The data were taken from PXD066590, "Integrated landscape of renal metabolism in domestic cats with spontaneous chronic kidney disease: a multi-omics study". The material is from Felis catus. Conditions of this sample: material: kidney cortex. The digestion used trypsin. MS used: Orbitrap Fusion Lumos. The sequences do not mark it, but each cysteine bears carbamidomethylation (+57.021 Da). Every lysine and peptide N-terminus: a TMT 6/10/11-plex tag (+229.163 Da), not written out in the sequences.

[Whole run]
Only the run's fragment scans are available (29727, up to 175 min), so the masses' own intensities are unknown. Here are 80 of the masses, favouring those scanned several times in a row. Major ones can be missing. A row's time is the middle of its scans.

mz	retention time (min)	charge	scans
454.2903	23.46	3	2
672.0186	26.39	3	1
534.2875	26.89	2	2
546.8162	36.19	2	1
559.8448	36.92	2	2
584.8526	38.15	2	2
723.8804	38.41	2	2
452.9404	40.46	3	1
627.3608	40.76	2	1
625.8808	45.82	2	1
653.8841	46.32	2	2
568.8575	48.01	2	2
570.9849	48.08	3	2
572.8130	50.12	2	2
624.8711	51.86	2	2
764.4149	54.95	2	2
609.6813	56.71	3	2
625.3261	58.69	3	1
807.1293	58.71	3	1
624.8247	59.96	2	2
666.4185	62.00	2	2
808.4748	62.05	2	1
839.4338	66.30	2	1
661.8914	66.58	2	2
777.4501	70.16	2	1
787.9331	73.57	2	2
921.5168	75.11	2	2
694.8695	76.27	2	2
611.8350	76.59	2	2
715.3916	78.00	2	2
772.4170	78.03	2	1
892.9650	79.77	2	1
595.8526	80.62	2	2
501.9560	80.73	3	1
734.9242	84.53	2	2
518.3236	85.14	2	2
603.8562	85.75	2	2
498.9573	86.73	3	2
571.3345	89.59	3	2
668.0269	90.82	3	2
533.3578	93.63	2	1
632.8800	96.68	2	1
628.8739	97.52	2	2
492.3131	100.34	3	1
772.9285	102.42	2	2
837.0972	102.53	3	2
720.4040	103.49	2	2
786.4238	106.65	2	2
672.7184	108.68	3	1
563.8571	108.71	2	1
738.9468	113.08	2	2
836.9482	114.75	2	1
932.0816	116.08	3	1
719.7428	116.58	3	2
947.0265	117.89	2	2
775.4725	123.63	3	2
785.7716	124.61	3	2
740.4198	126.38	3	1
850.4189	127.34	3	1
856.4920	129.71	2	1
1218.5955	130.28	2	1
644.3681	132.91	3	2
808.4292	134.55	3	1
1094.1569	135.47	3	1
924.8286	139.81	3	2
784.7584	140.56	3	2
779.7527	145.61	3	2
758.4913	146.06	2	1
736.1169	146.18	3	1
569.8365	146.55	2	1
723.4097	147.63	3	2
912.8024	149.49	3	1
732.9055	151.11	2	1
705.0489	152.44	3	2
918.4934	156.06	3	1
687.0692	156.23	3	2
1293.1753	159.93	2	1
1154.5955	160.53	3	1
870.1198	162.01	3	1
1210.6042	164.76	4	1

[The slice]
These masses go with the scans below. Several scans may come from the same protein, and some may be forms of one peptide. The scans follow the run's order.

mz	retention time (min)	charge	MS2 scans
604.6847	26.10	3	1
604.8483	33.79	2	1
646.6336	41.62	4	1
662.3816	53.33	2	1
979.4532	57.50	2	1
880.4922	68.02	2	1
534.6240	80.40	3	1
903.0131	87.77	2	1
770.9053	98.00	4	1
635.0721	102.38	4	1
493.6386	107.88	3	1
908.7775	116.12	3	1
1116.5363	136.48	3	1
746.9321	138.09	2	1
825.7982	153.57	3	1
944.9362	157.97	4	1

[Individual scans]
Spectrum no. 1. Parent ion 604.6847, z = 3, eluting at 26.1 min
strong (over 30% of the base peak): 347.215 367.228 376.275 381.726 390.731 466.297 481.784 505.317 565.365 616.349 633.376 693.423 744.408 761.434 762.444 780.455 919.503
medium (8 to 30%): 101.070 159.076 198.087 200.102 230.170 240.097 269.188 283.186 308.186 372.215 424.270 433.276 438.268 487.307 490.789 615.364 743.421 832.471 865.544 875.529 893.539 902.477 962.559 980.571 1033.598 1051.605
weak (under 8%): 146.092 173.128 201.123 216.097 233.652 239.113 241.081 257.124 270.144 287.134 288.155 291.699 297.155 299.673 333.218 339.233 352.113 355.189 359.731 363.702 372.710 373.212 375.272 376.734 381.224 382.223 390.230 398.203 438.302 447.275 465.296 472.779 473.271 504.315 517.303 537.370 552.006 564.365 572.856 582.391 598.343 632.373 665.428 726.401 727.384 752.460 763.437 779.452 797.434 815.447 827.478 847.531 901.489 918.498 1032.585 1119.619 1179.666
Candidate peptides:
1. HVVQSISAQQEK	firm, 99%
Labelled peaks: b5-H2O++ 381.726, b3 565.365, y3 633.376, y2 505.317, b2 466.297, y1 376.275, b4++ 347.215, y6 919.503, b5 780.455, b5-H2O 762.444, b4 693.423, b5++ 390.731, b7-H2O++ 481.784, y4 761.434, b1 367.228, y4-NH3 744.408, y3-NH3 616.349, tag ion 230.170, y5 832.471, y4-H2O++ 372.215, b6 893.539, Imm-Q 101.070, b7 980.571, y6-NH3 902.477, b6-H2O 875.529, b7-H2O 962.559, b7++ 490.789, b6-H2O++ 438.268, b3++ 283.186, y3-H2O++ 308.186, int. QS-H2O 198.087, b8-H2O 1033.598, y2-H2O 487.307, y4-H2O 743.421, a6 865.544, int. SA 159.076, b8 1051.605, y3-H2O 615.364, int. AQ 200.102, int. SI-CO 173.128, a5 752.460, b2++ 233.652, a2 438.302, y4++ 381.224, int. SIS-H2O 270.144, int. QS 216.097, y8 1119.619, int. SI 201.123, b9 1179.666, int. SAQ 287.134, a4 665.428, int. SIS 288.155, a1 339.233, y5-NH3 815.447, y6-H2O 901.489, b8-H2O++ 517.303, y4-NH3++ 372.710, y7 1032.585, b6++ 447.275, int. QQ 257.124, a3 537.370

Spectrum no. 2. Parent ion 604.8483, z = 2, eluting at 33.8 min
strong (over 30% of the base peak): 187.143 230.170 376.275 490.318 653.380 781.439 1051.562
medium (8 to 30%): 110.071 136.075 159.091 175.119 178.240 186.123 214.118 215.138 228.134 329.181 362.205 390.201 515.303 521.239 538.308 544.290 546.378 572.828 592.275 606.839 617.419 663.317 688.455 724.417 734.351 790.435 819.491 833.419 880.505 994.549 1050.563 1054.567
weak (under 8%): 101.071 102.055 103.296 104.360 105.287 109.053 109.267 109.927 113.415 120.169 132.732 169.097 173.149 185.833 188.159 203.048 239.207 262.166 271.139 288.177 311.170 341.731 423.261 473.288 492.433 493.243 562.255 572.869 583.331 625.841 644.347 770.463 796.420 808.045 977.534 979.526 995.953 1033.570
Candidate peptides:
1. CMAAAVK	firm, 99%
Labelled peaks: tag ion 230.170, y1 376.275, b1 390.201, b6 833.419, y5 688.455, b5 734.351, y6 819.491, b4 663.317, y3 546.378, a1 362.205, b3 592.275, y4 617.419, b2 521.239, a2 493.243

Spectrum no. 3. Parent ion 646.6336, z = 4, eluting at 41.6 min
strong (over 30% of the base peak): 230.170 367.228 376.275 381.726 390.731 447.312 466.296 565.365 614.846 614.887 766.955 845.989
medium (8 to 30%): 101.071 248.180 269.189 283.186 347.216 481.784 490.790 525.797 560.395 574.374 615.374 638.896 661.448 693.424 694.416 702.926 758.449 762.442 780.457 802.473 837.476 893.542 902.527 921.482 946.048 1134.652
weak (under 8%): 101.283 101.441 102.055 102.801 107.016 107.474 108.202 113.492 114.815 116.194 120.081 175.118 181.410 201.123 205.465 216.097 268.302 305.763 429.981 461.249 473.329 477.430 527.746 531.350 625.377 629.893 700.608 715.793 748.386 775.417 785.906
Against scan 1, this peptide measures about 771.47 Da heavier. Recurring here: that scan's b3++, b4, b4++, b5, b5++, b6, b7++ and y1. Shifted by that mass, divided by the ion's charge: that scan's y4++ to 766.955 (y9++ here).
Candidate peptides:
1. HVVQSISAQQEKETIAK	firm, 99%
Labelled peaks: y11++ 845.989, b5-H2O++ 381.726, b3 565.365, b2 466.296, y2 447.312, y1 376.275, tag ion 230.170, b5++ 390.731, b1 367.228, y9++ 766.955, y8++ 702.926, b4 693.424, b4++ 347.216, y10++ 802.473, y8-NH3++ 694.416, b5-H2O 762.442, y7++ 638.896, y6++ 574.374, b5 780.457, y3 560.395, b7-H2O++ 481.784, y9-NH3++ 758.449, y13++ 946.048, y11-NH3++ 837.476, b3++ 283.186, y12++ 902.527, Imm-Q 101.071, b7++ 490.790, b6 893.542, y4 661.448, y7-H2O++ 629.893, int. QS 216.097, Imm-E 102.055, int. SI 201.123

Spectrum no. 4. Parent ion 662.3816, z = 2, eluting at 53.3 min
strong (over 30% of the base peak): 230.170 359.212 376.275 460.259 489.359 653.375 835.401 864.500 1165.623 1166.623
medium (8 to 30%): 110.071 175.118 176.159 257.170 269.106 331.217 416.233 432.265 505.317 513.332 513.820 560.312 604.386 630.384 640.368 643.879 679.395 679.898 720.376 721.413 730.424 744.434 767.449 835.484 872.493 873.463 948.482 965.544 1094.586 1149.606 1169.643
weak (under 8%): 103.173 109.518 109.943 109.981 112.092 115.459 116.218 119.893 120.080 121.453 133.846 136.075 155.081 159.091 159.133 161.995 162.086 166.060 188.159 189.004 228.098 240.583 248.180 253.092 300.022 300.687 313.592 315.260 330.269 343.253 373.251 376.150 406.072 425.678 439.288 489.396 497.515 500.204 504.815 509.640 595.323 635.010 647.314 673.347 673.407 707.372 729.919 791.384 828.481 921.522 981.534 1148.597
Candidate peptides:
1. ETPYDIK	firm, 99%
Labelled peaks: b5 835.401, y2 489.359, y5 864.500, tag ion 230.170, y1 376.275, b1 359.212, b2 460.259, parent-H2O++ 653.375, a2 432.265, a1 331.217, y6 965.544, y3 604.386, b6 948.482, y4 767.449, b4 720.376, int. PYD 376.150, Imm-Y 136.075

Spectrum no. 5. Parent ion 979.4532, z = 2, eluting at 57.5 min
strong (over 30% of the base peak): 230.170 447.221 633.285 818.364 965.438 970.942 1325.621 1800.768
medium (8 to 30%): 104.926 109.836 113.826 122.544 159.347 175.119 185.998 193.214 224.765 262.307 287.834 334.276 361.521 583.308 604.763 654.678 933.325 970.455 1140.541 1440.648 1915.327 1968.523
Candidate peptides:
1. GCADGQFNEQNFVSR	good, 90%
Labelled peaks: y11 1325.621, b4 633.285, b6 818.364, parent-NH3++ 970.942, tag ion 230.170, b2 447.221, b7 965.438, parent-H2O++ 970.455, y9 1140.541, y12 1440.648, y1 175.119

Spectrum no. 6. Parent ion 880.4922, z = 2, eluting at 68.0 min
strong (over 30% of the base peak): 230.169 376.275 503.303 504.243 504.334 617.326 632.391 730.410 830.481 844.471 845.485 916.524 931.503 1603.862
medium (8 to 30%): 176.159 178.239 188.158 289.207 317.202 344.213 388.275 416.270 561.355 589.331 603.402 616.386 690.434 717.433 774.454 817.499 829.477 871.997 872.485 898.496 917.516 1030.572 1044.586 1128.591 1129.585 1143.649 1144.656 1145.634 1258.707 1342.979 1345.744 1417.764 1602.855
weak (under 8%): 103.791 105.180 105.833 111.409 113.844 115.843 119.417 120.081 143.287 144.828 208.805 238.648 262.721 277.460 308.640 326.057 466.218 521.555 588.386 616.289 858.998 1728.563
Candidate peptides:
1. NCIIVSPDAGGAK	firm, 99%
Labelled peaks: tag ion 230.169, y1 376.275, b4 730.410, b3 617.326, b2 504.243, y3 504.334, y7 844.471, y8 931.503, y5 632.391, b5 829.477, y9 1030.572, a3 589.331, b8 isotope 1129.585, b1 344.213, y4 561.355, b8 1128.591, y10 1143.649, b6-H2O 898.496

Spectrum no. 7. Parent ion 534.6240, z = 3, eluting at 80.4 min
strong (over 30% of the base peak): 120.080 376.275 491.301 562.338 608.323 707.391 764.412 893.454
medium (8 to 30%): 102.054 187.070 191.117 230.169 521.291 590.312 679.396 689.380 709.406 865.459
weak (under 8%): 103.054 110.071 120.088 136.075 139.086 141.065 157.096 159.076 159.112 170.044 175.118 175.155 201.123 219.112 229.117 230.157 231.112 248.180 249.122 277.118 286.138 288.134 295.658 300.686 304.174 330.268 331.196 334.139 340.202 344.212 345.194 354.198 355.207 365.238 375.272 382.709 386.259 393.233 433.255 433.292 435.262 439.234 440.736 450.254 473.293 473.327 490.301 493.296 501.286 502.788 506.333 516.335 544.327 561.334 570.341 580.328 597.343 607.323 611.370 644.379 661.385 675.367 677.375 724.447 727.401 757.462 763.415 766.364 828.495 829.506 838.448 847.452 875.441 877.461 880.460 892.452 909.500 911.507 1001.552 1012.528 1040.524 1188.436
Candidate peptides:
1. YGASVGEFADK	firm, 99%
Labelled peaks: b7 893.454, y3 562.338, y2 491.301, Imm-F 120.080, y1 376.275, b4 608.323, b6 764.412, b5 707.391, y4 709.406, a7 865.459, tag ion 230.169, b4-H2O 590.312, int. GE 187.070, b3 521.291, a5 679.396, b5-H2O 689.380, Imm-E 102.054, int. FA-CO 191.117, a4 580.328, int. FA 219.112, b2 450.254, int. GEF 334.139, b1 393.233, y5 838.448, a3 493.296, y3-H2O 544.327, y2-H2O 473.293, b8 1040.524, y4++ 355.207, int. EF-CO 249.122, int. AS 159.076, Imm-Y 136.075, b7-H2O 875.441, int. AS-H2O 141.065, int. VG 157.096, int. VGE 286.138, a1 365.238, y6-H2O++ 439.234, a8 1012.528, y6-H2O 877.461, int. EF 277.118

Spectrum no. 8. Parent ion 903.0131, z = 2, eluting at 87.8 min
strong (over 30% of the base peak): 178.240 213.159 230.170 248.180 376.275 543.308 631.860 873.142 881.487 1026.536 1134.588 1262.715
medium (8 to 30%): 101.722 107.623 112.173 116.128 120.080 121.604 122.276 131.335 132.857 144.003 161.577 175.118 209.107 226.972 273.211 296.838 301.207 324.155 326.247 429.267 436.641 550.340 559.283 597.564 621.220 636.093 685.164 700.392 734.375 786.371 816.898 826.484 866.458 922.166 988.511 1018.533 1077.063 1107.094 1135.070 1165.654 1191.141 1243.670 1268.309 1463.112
Candidate peptides:
1. AQNPPELYLSSK	firm, 99%
Labelled peaks: tag ion 230.170, b3 543.308, y1 376.275, y9 1262.715, y9++ 631.860, a1 273.211, b1 301.207, y8 1165.654, y3 550.340, b2 429.267, b6 866.458, int. PPE 324.155, y5 826.484

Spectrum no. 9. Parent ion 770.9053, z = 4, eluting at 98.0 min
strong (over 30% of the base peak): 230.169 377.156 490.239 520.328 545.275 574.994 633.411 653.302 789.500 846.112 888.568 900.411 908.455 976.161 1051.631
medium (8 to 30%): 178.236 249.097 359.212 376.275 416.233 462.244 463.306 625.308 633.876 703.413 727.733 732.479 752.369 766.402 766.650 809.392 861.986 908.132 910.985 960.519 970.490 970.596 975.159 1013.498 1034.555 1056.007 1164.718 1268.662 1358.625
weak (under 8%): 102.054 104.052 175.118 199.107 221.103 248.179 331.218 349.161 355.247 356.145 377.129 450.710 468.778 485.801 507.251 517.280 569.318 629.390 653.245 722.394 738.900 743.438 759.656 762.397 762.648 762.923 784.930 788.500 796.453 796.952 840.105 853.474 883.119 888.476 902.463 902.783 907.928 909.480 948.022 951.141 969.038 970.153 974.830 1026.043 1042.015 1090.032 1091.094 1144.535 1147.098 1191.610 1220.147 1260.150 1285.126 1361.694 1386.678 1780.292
Candidate peptides:
1. EGEPEELMVDNWRPAQPLNNRK	firm, 99%
Labelled peaks: y12+++ 574.994, y19+++ 846.112, tag ion 230.169, b3 545.275, b6 900.411, y9++ 633.876, y19++ 1268.662, y1 376.275, y13-NH3++ 910.985, y21+++ 908.132, parent-NH3++++ 766.650, b10 1358.625, b7 1013.498, y10-NH3++ 703.413, y12++ 861.986, parent-H2O++++ 766.402, b1 359.212, y14-NH3++ 960.519, b16++ 1056.007, y16+++ 727.733, y15++ 1034.555, y6 970.596, b2 416.233, a3 517.280, y4-NH3 743.438, y12-NH3++ 853.474, b13++ 907.928, b8 1144.535, y14++ 969.038, y15-NH3++ 1026.043, a1 331.218, y19-NH3++ 1260.150, y6++ 485.801, y11-NH3++ isotope 796.952, int. EPE 356.145, y16++ 1091.094, Imm-E 102.054, y18++ 1220.147, y11-NH3++ 796.453, y17-NH3++ 1147.098, Imm-M 104.052, y21++ 1361.694, y3-NH3 629.390

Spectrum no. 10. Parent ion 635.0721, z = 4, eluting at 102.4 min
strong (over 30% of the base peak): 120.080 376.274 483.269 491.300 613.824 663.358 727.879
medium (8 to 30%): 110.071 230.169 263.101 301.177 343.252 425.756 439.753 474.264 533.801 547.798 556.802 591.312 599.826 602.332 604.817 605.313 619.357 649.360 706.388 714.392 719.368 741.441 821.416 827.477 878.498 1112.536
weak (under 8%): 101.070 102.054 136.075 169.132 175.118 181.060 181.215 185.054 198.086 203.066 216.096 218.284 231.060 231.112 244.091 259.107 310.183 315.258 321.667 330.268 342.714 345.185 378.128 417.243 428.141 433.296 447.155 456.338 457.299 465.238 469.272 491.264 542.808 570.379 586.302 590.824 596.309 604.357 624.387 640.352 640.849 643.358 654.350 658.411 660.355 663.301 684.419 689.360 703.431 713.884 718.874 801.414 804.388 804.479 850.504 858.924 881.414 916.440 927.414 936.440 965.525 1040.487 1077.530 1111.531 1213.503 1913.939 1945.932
Candidate peptides:
1. IINNGHSFNVEFDDSQDK	firm, 99%
Labelled peaks: b9++ 613.824, y2 491.300, y1 376.274, b10++ 663.358, b11++ 727.879, Imm-F 120.080, b7++ 483.269, b5 741.441, y3 619.357, tag ion 230.169, y3-NH3 602.332, b6++ 439.753, b7-H2O++ 474.264, b8-H2O++ 547.798, b6 878.498, b8++ 556.802, b9-NH3++ 605.313, b11-NH3++ 719.368, Imm-H 110.071, y4 706.388, y5 821.416, int. FD 263.101, b1 343.252, b9-H2O++ 604.817, y3-H2O++ 301.177, b10-H2O++ 654.350, Imm-E 102.054, b4 684.419, b7 965.525, int. FDD 378.128, b2 456.338, a1 315.258, y6 936.440, b14++ 916.440, b11-H2O++ 718.874, y4-NH3 689.360, Imm-Q 101.070, int. SQ 216.096, b3 570.379, b12++ 801.414, int. DS 203.066, b13++ 858.924, int. DS-H2O 185.054, a6 850.504, int. DD 231.060, y5-NH3 804.388, y4-NH3++ 345.185, int. QD 244.091, int. SQ-H2O 198.086, y3++ 310.183

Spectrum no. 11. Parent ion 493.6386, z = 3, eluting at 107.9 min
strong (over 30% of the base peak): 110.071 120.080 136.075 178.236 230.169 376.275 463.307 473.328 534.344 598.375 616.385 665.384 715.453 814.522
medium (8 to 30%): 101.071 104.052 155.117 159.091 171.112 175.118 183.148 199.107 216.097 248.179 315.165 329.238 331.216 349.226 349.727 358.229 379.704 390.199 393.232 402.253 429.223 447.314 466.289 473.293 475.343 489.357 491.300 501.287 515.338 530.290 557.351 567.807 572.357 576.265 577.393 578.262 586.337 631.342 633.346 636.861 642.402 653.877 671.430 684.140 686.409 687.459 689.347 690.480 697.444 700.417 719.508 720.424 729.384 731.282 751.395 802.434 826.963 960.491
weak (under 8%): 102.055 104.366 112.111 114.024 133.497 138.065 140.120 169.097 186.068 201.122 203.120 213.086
Candidate peptides:
1. TALTVVMASK	firm, 99%
Labelled peaks: y1 376.275, y3 534.344, b5 715.453, b4 616.385, y2 463.307, b4-H2O 598.375, y4 665.384, tag ion 230.169, b6 814.522, Imm-M 104.052, b1 331.216, b5-H2O 697.444, a5 687.459, b3 515.338, b2 402.253, int. TV 201.122

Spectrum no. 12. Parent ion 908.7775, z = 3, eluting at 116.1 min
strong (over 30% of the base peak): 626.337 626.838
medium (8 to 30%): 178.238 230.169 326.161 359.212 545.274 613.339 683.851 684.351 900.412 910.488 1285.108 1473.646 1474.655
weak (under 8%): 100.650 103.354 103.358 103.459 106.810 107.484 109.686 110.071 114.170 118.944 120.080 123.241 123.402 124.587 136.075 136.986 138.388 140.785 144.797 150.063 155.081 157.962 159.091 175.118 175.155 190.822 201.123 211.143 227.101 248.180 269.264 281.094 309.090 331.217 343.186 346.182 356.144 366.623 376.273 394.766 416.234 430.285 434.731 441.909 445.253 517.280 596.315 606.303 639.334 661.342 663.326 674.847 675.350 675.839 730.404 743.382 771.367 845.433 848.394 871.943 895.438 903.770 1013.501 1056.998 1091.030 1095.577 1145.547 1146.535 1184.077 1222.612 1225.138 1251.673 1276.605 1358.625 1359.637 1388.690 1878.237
Compared with scan 9, the neutral mass is about 356.28 Da lighter. Recurring here: that scan's b1, b2, b3, b6, b7 and b10. Moved by the same mass, divided by the ion's charge: scan 9's y12++ to 683.851 (y11++ here).
Candidate peptides:
1. EGEPEELMVDN(+0.98)WRPAQPLNNR	good, 90%
Labelled peaks: y10++ isotope 626.838, y10++ 626.337, b3 545.274, tag ion 230.169, b6 900.412, y11++ isotope 684.351, b11 isotope 1474.655, y5 613.339, y11++ 683.851, b11 1473.646, b1 359.212, b7 1013.501, b5 771.367, y1 175.118, a3 517.280, a1 331.217, int. EPE 356.144, b10 isotope 1359.637, b10 1358.625, Imm-W 159.091, y5-NH3 596.315, y10 1251.673, y19-NH3++ 1146.535, b2 416.234

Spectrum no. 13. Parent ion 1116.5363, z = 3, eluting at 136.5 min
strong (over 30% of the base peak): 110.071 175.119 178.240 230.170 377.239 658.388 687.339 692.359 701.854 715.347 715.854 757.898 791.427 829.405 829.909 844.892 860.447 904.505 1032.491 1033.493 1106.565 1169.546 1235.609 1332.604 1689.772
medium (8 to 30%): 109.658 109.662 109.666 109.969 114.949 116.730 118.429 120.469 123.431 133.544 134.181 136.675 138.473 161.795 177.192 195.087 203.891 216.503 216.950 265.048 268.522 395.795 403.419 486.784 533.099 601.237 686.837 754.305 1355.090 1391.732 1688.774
Candidate peptides: no confident match

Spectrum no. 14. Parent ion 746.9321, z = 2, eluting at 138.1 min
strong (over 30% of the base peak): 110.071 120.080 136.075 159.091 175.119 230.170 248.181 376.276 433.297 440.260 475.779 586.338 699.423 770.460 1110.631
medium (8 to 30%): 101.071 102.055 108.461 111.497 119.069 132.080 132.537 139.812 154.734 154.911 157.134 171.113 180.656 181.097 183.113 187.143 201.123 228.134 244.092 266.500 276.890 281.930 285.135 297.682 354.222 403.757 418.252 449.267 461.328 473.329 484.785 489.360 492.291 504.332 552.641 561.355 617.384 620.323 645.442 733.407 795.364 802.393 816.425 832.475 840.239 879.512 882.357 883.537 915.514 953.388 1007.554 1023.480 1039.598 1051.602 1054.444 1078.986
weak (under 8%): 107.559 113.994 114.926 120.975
Candidate peptides: no confident match

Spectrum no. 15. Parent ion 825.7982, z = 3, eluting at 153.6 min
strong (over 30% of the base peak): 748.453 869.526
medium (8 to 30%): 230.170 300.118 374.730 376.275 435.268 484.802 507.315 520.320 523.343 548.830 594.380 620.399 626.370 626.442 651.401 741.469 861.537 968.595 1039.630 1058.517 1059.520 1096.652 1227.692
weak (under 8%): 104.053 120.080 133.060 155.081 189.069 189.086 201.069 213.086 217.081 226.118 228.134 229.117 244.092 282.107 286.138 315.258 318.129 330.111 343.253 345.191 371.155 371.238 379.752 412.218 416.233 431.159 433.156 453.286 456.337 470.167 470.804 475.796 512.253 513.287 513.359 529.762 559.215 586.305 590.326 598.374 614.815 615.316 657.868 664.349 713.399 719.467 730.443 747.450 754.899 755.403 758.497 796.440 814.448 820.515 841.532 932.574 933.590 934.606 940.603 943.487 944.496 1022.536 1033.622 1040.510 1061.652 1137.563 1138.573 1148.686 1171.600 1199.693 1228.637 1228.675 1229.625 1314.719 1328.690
Candidate peptides:
1. GEPISTEDLGVSGALTVLMK	firm, 99%
Labelled peaks: y1 376.275, y3 620.399, tag ion 230.170, y2 507.315, b4 626.370, b8 isotope 1059.520, b8 1058.517, y5 820.515, y4 719.467, Imm-M 104.053, b5 713.399, b9 1171.600, b2 416.233, y9 1148.686, y6 933.590, b6 814.448, y8 1061.652, b3 513.287, b6-H2O 796.440, b7 943.487, a4 598.374, b8-H2O 1040.510

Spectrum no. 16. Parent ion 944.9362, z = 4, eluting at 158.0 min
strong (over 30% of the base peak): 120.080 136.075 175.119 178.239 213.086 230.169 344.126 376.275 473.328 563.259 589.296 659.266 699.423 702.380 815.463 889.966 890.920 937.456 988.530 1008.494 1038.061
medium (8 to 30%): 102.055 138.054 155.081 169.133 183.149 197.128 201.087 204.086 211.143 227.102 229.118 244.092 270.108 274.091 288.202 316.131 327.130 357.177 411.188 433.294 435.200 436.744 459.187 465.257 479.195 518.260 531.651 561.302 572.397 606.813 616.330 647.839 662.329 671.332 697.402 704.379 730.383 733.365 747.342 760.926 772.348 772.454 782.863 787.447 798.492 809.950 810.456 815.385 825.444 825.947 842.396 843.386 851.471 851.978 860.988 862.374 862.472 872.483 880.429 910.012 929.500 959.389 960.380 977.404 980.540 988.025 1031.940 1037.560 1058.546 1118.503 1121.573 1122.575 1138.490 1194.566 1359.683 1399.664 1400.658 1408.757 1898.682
Candidate peptides:
1. AGCALLGGETAEMPDMYPPGEYDLAGFAVGAMER selected as M+1	firm, 99%
Labelled peaks: b5 702.380, b6 815.463, y9 937.456, Imm-F 120.080, int. PPGEYD 659.266, b4 589.296, int. MPD 344.126, y5 563.259, tag ion 230.169, Imm-Y 136.075, y10 1008.494, y1 175.119, y7 733.365, b9 1058.546, y6 662.329, y11 isotope 1122.575, b7 872.483, b12 1359.683, y13 isotope 1400.658, y3 435.200, y11 1121.573, b8 929.500, y13 1399.664, int. GGE 244.092, y8 880.429, b3 518.260, Imm-E 102.055, a4 561.302, int. LGGE 357.177

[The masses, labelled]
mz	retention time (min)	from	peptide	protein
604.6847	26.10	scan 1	HVVQSISAQQEK	ATP5PB
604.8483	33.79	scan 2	CMAAAVK	OXSM
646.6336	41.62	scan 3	HVVQSISAQQEKETIAK	ATP5PB
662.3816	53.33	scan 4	ETPYDIK	EPCAM
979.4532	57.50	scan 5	GCADGQFNEQNFVSR	OXSM
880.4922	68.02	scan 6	NCIIVSPDAGGAK	PRPS2
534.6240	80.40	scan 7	YGASVGEFADK	ATP5PB
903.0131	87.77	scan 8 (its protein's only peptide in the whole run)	AQNPPELYLSSK	BAG5 (rests on one peptide)
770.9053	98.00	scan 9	EGEPEELMVDNWRPAQPLNNRK	CA2
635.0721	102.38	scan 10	IINNGHSFNVEFDDSQDK	CA2
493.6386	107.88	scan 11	TALTVVMASK	GART
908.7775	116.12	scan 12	EGEPEELMVDN(+0.98)WRPAQPLNNR	CA2
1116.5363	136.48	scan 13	unlabelled	-
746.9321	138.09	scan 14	unlabelled	-
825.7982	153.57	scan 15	GEPISTEDLGVSGALTVLMK	MTHFD1
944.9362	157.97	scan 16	AGCALLGGETAEMPDMYPPGEYDLAGFAVGAMER selected as M+1	GART

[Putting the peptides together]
- Scans 1, 3 and 7: 3 peptides of ATP synthase subunit b (ATP5PB, A0ABI7Z181). These scans cover residues 146-156 and 252-268 of its 286 residues.
- Scans 2 and 5: 2 peptides of 3-oxoacyl-[acyl-carrier-protein] synthase, mitochondrial (OXSM, A0ABI7X152). These scans cover residues 96-110 and 328-334 of its 460 residues.
- Scans 9, 10 and 12: 3 peptides of Carbonic anhydrase (CA2, A0ABI7XXV4). These scans cover residues 59-76 and 233-254 of its 260 residues.
- Scans 11 and 16: 2 peptides of Trifunctional purine biosynthetic protein adenosine-3 (GART, A0ABI7YY15). These scans cover residues 333-342 and 562-595 of its 1009 residues.